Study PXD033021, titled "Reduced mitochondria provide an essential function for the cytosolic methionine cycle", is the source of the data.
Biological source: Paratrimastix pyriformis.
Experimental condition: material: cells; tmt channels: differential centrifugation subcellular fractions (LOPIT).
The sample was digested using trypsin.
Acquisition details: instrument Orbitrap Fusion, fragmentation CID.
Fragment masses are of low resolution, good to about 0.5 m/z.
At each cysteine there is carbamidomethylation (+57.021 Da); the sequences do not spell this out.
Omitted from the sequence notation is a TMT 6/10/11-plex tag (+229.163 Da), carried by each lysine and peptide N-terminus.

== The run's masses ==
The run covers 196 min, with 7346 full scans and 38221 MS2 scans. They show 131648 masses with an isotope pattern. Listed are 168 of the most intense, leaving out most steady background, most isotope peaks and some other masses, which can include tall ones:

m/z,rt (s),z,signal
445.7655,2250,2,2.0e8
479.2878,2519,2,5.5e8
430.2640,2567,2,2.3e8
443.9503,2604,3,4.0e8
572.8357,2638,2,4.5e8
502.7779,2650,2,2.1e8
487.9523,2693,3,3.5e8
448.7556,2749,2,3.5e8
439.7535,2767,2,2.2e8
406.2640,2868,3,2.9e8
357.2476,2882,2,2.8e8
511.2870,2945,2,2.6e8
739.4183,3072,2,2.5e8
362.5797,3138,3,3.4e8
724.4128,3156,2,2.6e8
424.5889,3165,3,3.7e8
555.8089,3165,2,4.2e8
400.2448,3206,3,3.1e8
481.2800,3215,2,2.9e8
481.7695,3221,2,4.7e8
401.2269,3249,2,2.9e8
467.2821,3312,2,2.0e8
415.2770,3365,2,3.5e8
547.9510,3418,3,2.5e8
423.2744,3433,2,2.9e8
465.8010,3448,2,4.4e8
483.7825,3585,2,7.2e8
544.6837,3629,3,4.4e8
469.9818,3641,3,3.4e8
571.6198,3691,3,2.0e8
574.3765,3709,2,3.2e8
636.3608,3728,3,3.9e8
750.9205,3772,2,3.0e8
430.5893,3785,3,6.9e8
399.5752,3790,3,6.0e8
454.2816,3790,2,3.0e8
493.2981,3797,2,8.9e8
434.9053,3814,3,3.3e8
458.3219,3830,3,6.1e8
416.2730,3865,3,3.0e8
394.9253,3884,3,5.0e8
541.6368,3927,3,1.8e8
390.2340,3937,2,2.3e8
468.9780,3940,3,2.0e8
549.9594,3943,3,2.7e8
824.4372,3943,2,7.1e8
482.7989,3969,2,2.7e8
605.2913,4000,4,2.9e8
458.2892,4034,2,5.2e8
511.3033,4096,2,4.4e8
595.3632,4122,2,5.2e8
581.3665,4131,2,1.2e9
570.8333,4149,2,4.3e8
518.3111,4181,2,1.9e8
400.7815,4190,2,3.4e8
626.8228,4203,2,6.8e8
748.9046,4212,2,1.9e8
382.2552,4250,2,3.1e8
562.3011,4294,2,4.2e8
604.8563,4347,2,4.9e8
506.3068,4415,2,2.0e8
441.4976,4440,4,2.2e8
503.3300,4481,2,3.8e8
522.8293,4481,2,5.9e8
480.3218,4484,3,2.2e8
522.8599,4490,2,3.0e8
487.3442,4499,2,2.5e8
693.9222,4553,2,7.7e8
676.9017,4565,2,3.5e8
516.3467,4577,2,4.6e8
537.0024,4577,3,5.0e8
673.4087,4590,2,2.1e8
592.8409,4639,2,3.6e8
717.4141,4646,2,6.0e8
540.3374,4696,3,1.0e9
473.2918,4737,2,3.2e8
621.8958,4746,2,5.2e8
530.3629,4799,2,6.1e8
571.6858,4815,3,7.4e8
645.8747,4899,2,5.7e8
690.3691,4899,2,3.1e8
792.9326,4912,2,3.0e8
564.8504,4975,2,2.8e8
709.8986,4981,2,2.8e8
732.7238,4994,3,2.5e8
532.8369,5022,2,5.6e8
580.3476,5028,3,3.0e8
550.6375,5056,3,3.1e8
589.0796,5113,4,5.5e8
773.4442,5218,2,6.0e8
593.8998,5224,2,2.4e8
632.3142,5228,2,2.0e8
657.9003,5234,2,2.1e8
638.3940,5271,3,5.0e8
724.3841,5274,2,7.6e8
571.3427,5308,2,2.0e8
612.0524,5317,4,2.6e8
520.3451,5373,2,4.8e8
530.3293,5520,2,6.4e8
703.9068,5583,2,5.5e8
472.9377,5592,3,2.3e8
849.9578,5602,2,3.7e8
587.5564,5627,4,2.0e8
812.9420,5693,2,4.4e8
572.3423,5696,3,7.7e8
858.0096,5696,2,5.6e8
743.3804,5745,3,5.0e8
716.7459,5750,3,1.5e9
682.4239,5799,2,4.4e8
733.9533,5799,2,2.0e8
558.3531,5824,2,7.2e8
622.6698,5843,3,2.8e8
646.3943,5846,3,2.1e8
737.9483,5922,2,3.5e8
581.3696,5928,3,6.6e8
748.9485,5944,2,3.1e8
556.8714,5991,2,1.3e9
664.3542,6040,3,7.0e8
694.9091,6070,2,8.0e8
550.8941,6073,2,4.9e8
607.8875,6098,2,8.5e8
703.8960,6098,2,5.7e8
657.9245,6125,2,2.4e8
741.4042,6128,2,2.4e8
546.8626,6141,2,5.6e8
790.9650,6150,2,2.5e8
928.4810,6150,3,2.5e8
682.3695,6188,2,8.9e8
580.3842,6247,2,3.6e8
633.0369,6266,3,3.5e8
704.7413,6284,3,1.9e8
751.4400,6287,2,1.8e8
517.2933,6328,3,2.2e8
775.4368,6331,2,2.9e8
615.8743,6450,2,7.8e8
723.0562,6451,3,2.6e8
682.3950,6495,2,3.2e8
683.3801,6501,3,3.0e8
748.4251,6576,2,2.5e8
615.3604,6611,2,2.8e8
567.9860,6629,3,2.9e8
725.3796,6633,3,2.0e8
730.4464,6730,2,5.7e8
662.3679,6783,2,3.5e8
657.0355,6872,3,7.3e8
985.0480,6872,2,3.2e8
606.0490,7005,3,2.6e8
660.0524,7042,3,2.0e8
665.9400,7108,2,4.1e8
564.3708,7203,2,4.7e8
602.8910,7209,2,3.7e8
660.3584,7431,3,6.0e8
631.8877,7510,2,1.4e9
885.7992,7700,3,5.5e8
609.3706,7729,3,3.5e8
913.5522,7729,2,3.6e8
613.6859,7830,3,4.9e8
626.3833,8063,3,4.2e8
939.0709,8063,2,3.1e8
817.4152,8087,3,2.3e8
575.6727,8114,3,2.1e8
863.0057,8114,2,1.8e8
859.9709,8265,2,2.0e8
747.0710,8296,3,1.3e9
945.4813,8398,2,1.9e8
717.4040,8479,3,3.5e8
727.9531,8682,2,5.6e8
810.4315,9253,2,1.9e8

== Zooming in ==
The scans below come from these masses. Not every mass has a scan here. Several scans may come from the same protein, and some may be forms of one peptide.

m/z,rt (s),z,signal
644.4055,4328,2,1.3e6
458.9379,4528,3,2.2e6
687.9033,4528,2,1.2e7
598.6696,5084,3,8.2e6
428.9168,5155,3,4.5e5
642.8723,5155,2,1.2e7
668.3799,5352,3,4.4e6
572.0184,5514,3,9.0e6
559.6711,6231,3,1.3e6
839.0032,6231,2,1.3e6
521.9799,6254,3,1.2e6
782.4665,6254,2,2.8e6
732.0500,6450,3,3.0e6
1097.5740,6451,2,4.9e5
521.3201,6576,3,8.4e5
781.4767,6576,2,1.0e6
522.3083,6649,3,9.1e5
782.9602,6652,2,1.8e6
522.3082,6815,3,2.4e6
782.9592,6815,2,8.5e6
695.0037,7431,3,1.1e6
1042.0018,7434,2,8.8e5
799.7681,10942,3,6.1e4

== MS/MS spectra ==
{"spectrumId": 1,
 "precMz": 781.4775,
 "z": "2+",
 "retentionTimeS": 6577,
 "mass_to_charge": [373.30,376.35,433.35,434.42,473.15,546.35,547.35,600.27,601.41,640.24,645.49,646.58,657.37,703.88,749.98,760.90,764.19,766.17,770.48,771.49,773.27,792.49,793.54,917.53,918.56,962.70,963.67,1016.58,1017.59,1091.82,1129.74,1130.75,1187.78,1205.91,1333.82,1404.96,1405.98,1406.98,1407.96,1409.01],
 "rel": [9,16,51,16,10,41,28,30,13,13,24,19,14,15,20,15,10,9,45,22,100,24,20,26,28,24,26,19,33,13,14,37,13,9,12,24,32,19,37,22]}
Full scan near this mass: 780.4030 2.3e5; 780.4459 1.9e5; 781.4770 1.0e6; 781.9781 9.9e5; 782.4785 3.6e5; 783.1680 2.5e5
Marked peaks:
376.35,y1
433.35,y2
546.35,y3
645.49,y4
792.49,y5
962.70,y7
600.27,b4
657.37,b5
770.48,b6
917.53,b7
1016.58,b8
1129.74,b9
373.30,a2
434.42,y2 isotope
601.41,b4 isotope
771.49,b6 isotope
Shortlist:
#1 GNAQGLFVLGK [confident, 99%]
From: Bardet-Biedl syndrome 5 protein (PAPYR_7439, A0ABQ8UEG5)

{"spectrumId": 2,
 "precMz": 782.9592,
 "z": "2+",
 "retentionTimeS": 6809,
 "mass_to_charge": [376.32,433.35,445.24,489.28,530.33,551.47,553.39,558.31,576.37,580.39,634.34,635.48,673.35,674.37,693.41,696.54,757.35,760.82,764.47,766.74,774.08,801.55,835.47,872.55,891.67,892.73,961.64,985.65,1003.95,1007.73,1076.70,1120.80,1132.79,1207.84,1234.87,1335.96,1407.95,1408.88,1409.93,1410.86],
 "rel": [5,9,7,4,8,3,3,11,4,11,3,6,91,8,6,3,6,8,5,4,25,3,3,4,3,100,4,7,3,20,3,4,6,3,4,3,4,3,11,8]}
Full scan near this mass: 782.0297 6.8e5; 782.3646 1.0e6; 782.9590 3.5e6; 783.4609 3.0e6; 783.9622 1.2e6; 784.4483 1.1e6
Marked peaks:
376.32,y1
433.35,y2
580.39,y3
693.41,y4
764.47,y5
835.47,y6
892.73,y7
1007.73,y8
1120.80,y9
1234.87,y10
445.24,b2
558.31,b3
673.35,b4
801.55,b6
872.55,b7
985.65,b8
1132.79,b9
530.33,a3
774.08,prec-H2O^2
674.37,b4 isotope
Shortlist:
#1 TNLN[Deamidated]GAALFGK [confident, 99%]
From: Heterogeneous nuclear ribonucleoprotein L (PAPYR_4141, A0ABQ8UKL2)

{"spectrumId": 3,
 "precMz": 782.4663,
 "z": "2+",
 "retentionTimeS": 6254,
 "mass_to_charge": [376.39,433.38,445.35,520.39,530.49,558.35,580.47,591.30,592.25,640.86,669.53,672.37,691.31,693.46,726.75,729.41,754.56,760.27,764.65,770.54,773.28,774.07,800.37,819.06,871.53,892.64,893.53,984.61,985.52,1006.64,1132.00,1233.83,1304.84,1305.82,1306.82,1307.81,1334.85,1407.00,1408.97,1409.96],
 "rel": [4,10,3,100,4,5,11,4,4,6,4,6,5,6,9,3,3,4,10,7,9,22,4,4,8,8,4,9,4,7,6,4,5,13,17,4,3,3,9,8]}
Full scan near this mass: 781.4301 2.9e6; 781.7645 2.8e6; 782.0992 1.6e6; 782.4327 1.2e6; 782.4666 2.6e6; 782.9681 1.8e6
Against scan 2, this peptide measures about 0.99 Da lighter. Recurring here: scan 2's b2, b3, y1, y2, y3, y4, y5 and y7.
Marked peaks:
376.39,y1
433.38,y2
580.47,y3
693.46,y4
764.65,y5
892.64,y7
1006.64,y8
1233.83,y10
445.35,b2
558.35,b3
672.37,b4
729.41,b5
800.37,b6
871.53,b7
984.61,b8
530.49,a3
773.28,prec-H2O^2
893.53,y7 isotope
985.52,b8 isotope
Shortlist:
#1 TNLNGAALFGK [confident, 99%]
From: Heterogeneous nuclear ribonucleoprotein L (PAPYR_4141, A0ABQ8UKL2)

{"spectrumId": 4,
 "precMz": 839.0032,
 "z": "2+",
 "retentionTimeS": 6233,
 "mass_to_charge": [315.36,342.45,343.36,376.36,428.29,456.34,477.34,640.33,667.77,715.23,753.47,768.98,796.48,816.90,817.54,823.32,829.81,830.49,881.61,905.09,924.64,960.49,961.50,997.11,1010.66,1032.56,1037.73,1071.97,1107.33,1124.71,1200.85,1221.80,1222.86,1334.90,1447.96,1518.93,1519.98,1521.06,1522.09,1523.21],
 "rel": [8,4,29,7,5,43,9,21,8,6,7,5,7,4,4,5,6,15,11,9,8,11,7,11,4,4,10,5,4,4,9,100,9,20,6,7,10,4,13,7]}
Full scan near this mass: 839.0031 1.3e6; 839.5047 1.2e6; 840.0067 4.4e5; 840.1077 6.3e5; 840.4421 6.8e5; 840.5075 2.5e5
Marked peaks:
376.36,y1
477.34,y2
640.33,y3
753.47,y4
881.61,y5
1010.66,y6
1124.71,y7
1221.80,y8
1334.90,y9
343.36,b1
456.34,b2
796.48,b5
924.64,b6
1037.73,b7
1200.85,b8
315.36,a1
428.29,a2
1222.86,y8 isotope
Shortlist:
#1 LLPNEQIYTK [confident, 99%]
From: Bardet-Biedl syndrome 5 protein (PAPYR_7439, A0ABQ8UEG5)

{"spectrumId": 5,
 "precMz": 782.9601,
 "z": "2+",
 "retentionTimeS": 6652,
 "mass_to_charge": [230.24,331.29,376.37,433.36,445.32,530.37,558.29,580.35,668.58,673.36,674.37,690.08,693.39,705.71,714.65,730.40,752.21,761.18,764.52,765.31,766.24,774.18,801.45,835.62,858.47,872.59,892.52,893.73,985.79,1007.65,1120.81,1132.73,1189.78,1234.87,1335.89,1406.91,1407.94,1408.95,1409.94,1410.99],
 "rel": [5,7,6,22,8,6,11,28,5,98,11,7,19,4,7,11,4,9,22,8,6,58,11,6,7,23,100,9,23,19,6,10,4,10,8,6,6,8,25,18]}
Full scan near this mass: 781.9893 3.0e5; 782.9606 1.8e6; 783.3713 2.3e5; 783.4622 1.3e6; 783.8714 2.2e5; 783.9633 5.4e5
The same precursor as scan 2, but 3 min earlier. The peaks in common include that scan's y3, y4, y5, y6, y7, y8, y9 and y10.
Marked peaks:
376.37,y1
433.36,y2
580.35,y3
693.39,y4
764.52,y5
835.62,y6
892.52,y7
1007.65,y8
1120.81,y9
1234.87,y10
331.29,b1
445.32,b2
558.29,b3
673.36,b4
730.40,b5
801.45,b6
872.59,b7
1132.73,b9
1189.78,b10
530.37,a3
774.18,prec-H2O^2
674.37,b4 isotope
Shortlist:
#1 TNLN[Deamidated]GAALFGK [confident, 99%]
From: Heterogeneous nuclear ribonucleoprotein L (PAPYR_4141, A0ABQ8UKL2)

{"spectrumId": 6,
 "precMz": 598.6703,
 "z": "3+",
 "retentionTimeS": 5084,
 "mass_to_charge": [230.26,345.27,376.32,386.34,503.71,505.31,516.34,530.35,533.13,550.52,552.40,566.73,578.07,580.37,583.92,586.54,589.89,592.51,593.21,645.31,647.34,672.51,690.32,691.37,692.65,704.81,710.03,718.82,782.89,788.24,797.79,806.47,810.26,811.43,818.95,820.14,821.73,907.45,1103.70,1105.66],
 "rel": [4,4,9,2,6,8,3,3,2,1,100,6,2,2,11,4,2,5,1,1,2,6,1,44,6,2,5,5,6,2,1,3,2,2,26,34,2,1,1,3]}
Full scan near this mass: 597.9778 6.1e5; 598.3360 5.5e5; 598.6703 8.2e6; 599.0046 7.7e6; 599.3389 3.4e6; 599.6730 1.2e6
Marked peaks:
376.32,y1
691.37,y3
806.47,y4
907.45,y5
1105.66,y7
704.81,y9^2
345.27,b4^2
1103.70,b8
552.40,b8^2
710.03,b10^2
672.51,b4-NH3
Shortlist:
#1 GVFRPTTDWEK [confident, 99%]
From: Duf1000 Domain of Thioredoxin-Li 1 (PAPYR_4076, A0ABQ8UNG1)

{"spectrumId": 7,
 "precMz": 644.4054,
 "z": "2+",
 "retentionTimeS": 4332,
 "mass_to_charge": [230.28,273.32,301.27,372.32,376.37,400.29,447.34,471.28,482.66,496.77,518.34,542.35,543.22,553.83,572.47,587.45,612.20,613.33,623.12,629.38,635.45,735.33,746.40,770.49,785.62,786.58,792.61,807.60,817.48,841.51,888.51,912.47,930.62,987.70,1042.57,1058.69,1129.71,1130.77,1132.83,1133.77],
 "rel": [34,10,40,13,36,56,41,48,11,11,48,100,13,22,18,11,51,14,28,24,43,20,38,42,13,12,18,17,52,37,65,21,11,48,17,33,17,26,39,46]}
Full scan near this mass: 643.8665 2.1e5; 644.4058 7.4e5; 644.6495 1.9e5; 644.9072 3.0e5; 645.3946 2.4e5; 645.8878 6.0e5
Marked peaks:
376.37,y1
447.34,y2
518.34,y3
746.40,y5
817.48,y6
888.51,y7
987.70,y8
301.27,b1
400.29,b2
471.28,b3
542.35,b4
770.49,b6
841.51,b7
912.47,b8
629.38,y4-H2O
273.32,a1
372.32,a2
635.45,prec-H2O^2
543.22,b4 isotope
Shortlist:
#1 AVAAVEAAK [confident, 99%]
From: Heterogeneous nuclear ribonucleoprotein L (PAPYR_4141, A0ABQ8UKL2)

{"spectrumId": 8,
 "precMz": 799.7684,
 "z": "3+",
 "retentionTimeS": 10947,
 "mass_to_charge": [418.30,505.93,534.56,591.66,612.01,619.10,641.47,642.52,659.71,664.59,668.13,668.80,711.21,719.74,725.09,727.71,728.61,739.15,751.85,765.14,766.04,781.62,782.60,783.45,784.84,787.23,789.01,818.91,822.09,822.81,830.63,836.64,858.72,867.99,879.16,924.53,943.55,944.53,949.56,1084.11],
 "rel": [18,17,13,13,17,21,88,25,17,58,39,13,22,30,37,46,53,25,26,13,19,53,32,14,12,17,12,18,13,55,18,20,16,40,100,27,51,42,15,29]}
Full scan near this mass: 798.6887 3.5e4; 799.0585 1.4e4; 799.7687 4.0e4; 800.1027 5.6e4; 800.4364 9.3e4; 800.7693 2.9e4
Marked peaks: no ion series assigned
Shortlist: no reliable match

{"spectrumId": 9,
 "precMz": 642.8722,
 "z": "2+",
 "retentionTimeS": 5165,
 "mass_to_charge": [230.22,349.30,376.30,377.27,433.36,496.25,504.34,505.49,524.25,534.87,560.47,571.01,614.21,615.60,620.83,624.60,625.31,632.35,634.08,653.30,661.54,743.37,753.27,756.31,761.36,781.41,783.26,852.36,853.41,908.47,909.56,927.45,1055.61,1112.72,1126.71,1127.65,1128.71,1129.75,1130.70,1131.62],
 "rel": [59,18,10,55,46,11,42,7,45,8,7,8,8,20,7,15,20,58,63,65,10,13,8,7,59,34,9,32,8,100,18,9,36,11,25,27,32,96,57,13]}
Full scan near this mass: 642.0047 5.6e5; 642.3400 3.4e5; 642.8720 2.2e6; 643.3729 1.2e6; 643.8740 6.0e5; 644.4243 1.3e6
Marked peaks:
376.30,y1
433.36,y2
504.34,y3
632.35,y4
761.36,y5
908.47,y6
377.27,b1
524.25,b2
653.30,b3
781.41,b4
852.36,b5
614.21,y4-H2O
743.37,y5-H2O
349.30,a1
496.25,a2
625.31,a3
753.27,a4
634.08,prec-H2O^2
505.49,y3 isotope
853.41,b5 isotope
909.56,y6 isotope
Shortlist:
#1 FFEQAGK [confident, 99%]
From: Heterogeneous nuclear ribonucleoprotein L (PAPYR_4141, A0ABQ8UKL2)

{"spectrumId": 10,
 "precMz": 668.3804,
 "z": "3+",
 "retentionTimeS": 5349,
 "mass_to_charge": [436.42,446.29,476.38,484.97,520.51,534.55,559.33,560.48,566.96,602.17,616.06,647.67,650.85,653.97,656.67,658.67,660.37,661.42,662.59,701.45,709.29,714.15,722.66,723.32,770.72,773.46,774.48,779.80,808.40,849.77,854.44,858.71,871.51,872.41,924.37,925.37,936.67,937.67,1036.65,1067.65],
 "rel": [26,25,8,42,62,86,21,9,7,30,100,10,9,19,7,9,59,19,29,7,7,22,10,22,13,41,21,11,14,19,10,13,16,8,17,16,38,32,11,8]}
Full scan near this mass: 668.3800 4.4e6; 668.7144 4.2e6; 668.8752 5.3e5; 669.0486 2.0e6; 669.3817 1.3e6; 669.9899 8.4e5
Marked peaks:
446.29,y4
559.33,y5
660.37,y6
773.46,y7
936.67,y8
566.96,y10^2
871.51,b7
436.42,b7^2
484.97,b8^2
1067.65,b9
534.55,b9^2
616.06,b10^2
808.40,b14^2
858.71,b15^2
854.44,b7-NH3
662.59,prec-H2O^3
560.48,y5 isotope
661.42,y6 isotope
774.48,y7 isotope
872.41,b7 isotope
Shortlist:
#1 RGEGQGGPVYLTLGTIR [confident, 99%]
From: Duf1000 Domain of Thioredoxin-Li 1 (PAPYR_4076, A0ABQ8UNG1)

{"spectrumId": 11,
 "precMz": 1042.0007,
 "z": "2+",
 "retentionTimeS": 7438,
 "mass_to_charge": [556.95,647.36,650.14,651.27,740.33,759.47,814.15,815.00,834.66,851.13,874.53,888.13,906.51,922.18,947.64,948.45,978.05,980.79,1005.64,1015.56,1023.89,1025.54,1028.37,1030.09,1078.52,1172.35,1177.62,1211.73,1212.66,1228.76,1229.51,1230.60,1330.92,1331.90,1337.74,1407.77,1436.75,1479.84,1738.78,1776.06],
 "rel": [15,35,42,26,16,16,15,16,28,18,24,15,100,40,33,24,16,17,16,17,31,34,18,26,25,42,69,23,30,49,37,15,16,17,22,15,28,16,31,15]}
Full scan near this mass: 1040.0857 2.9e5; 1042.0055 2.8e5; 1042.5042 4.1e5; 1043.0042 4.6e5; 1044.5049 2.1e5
Marked peaks:
759.47,y7
906.51,y8
1078.52,y10
1337.74,y12
1436.75,y13
647.36,b5
874.53,b7
1005.64,b8
1177.62,b10
1738.78,b15
Shortlist:
#1 AGSAMVQMGDFPMADVAR [probable, 90%]
From: Heterogeneous nuclear ribonucleoprotein L (PAPYR_4141, A0ABQ8UKL2)

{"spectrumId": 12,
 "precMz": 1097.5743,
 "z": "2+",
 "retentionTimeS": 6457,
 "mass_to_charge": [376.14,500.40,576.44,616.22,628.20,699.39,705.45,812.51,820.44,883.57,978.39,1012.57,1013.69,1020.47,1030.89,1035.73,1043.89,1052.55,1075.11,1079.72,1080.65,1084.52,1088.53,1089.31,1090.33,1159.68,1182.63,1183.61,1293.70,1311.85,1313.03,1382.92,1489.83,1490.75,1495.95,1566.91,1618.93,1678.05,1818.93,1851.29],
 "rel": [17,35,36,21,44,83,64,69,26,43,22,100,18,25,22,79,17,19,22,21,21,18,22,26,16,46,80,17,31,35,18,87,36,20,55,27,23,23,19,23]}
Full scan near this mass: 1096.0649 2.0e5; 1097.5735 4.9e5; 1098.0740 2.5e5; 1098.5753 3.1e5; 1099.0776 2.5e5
Marked peaks:
376.14,y1
576.44,y3
705.45,y4
820.44,y5
978.39,y7
1035.73,y8
1182.63,y9
1311.85,y10
1382.92,y11
1495.95,y12
1566.91,y13
1851.29,y16
500.40,b3
628.20,b4
699.39,b5
812.51,b6
883.57,b7
1012.57,b8
1159.68,b9
1489.83,b13
1618.93,b14
1818.93,b16
1088.53,prec-H2O^2
1013.69,b8 isotope
1183.61,y9 isotope
1313.03,y10 isotope
1490.75,b13 isotope
Shortlist:
#1 NGVQALAEFGSADEAEK [confident, 99%]
From: Heterogeneous nuclear ribonucleoprotein L (PAPYR_4141, A0ABQ8UKL2)

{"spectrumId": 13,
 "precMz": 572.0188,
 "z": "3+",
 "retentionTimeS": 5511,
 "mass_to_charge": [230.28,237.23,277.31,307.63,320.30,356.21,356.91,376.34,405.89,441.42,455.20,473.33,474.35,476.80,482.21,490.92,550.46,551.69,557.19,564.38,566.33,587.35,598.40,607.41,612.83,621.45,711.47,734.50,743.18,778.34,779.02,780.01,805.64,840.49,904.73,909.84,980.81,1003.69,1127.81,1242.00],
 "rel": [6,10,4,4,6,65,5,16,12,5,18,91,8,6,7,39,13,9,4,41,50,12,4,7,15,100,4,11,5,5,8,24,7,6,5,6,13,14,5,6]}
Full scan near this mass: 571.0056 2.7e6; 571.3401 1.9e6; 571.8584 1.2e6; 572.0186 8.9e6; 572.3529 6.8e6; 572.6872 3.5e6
Marked peaks:
376.34,y1
473.33,y2
237.23,y2^2
587.35,y3
734.50,y4
805.64,y5
904.73,y6
1003.69,y7
711.47,b4
356.21,b4^2
405.89,b5^2
909.84,b6
980.81,b7
490.92,b7^2
1127.81,b8
564.38,b8^2
1242.00,b9
621.45,b9^2
455.20,b6^2 or y2-H2O
612.83,b9-H2O^2 or b9-NH3^2
566.33,prec-H2O^3
474.35,y2 isotope
Shortlist:
#1 LRPDVVAFNPK [confident, 99%]
From: Duf1000 Domain of Thioredoxin-Li 1 (PAPYR_4076, A0ABQ8UNG1)

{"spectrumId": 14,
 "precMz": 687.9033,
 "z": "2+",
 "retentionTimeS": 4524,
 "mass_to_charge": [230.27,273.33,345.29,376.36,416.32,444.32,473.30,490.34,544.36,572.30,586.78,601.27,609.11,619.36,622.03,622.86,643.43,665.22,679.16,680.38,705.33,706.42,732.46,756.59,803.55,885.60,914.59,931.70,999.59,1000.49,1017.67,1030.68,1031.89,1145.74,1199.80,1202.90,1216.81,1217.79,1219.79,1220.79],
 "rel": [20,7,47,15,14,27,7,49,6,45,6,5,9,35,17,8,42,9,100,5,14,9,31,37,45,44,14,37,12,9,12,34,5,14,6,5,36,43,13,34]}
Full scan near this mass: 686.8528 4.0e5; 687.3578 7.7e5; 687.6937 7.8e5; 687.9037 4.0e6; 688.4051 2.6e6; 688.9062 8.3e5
Marked peaks:
376.36,y1
490.34,y2
619.36,y3
732.46,y4
803.55,y5
931.70,y6
1030.68,y7
345.29,b1
444.32,b2
572.30,b3
643.43,b4
756.59,b5
885.60,b6
999.59,b7
473.30,y2-NH3
601.27,y3-H2O
914.59,y6-NH3
416.32,a2
544.36,a3
679.16,prec-H2O^2
1000.49,b7 isotope
Shortlist:
#1 DVQALENK [confident, 99%]
From: Syntaxin 8 (PAPYR_7287, A0ABQ8UJ22)

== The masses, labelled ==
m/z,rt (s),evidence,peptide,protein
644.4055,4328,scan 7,AVAAVEAAK,Heterogeneous nuclear ribonucleoprotein L (A0ABQ8UKL2)
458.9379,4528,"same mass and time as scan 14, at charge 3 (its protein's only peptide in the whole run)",DVQALENK,Syntaxin 8 (A0ABQ8UJ22) (rests on one peptide)
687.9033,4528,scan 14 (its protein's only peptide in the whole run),DVQALENK,Syntaxin 8 (A0ABQ8UJ22) (rests on one peptide)
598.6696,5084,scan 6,GVFRPTTDWEK,Duf1000 Domain of Thioredoxin-Li 1 (A0ABQ8UNG1)
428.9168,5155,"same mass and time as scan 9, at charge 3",FFEQAGK,Heterogeneous nuclear ribonucleoprotein L (A0ABQ8UKL2)
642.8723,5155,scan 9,FFEQAGK,Heterogeneous nuclear ribonucleoprotein L (A0ABQ8UKL2)
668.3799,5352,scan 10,RGEGQGGPVYLTLGTIR,Duf1000 Domain of Thioredoxin-Li 1 (A0ABQ8UNG1)
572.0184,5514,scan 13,LRPDVVAFNPK,Duf1000 Domain of Thioredoxin-Li 1 (A0ABQ8UNG1)
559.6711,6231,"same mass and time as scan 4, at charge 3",LLPNEQIYTK,Bardet-Biedl syndrome 5 protein (A0ABQ8UEG5)
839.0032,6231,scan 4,LLPNEQIYTK,Bardet-Biedl syndrome 5 protein (A0ABQ8UEG5)
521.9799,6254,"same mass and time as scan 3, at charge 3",TNLNGAALFGK,Heterogeneous nuclear ribonucleoprotein L (A0ABQ8UKL2)
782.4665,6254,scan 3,TNLNGAALFGK,Heterogeneous nuclear ribonucleoprotein L (A0ABQ8UKL2)
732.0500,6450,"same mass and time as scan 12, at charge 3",NGVQALAEFGSADEAEK,Heterogeneous nuclear ribonucleoprotein L (A0ABQ8UKL2)
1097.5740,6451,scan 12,NGVQALAEFGSADEAEK,Heterogeneous nuclear ribonucleoprotein L (A0ABQ8UKL2)
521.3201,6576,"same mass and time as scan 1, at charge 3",GNAQGLFVLGK,Bardet-Biedl syndrome 5 protein (A0ABQ8UEG5)
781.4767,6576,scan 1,GNAQGLFVLGK,Bardet-Biedl syndrome 5 protein (A0ABQ8UEG5)
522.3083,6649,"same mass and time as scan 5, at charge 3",TNLN[Deamidated]GAALFGK,Heterogeneous nuclear ribonucleoprotein L (A0ABQ8UKL2)
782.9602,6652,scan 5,TNLN[Deamidated]GAALFGK,Heterogeneous nuclear ribonucleoprotein L (A0ABQ8UKL2)
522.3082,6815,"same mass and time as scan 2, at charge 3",TNLN[Deamidated]GAALFGK,Heterogeneous nuclear ribonucleoprotein L (A0ABQ8UKL2)
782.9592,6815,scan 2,TNLN[Deamidated]GAALFGK,Heterogeneous nuclear ribonucleoprotein L (A0ABQ8UKL2)
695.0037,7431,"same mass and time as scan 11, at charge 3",AGSAMVQMGDFPMADVAR,Heterogeneous nuclear ribonucleoprotein L (A0ABQ8UKL2)
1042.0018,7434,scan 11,AGSAMVQMGDFPMADVAR,Heterogeneous nuclear ribonucleoprotein L (A0ABQ8UKL2)
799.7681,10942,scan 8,not assigned,-

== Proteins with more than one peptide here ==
- Scans 1 and 4: 2 peptides of Bardet-Biedl syndrome 5 protein (PAPYR_7439, A0ABQ8UEG5). These scans cover residues 88-98 and 152-161 of its 362 residues.
- Scans 2, 3, 5, 7, 9, 11 and 12: 5 peptides of Heterogeneous nuclear ribonucleoprotein L (PAPYR_4141, A0ABQ8UKL2). These scans cover residues 68-76, 157-173, 355-383 and 465-471 of its 530 residues.
- Scans 6, 10 and 13: 3 peptides of Duf1000 Domain of Thioredoxin-Li 1 (PAPYR_4076, A0ABQ8UNG1). These scans cover residues 6-16, 88-98 and 437-453 of its 920 residues.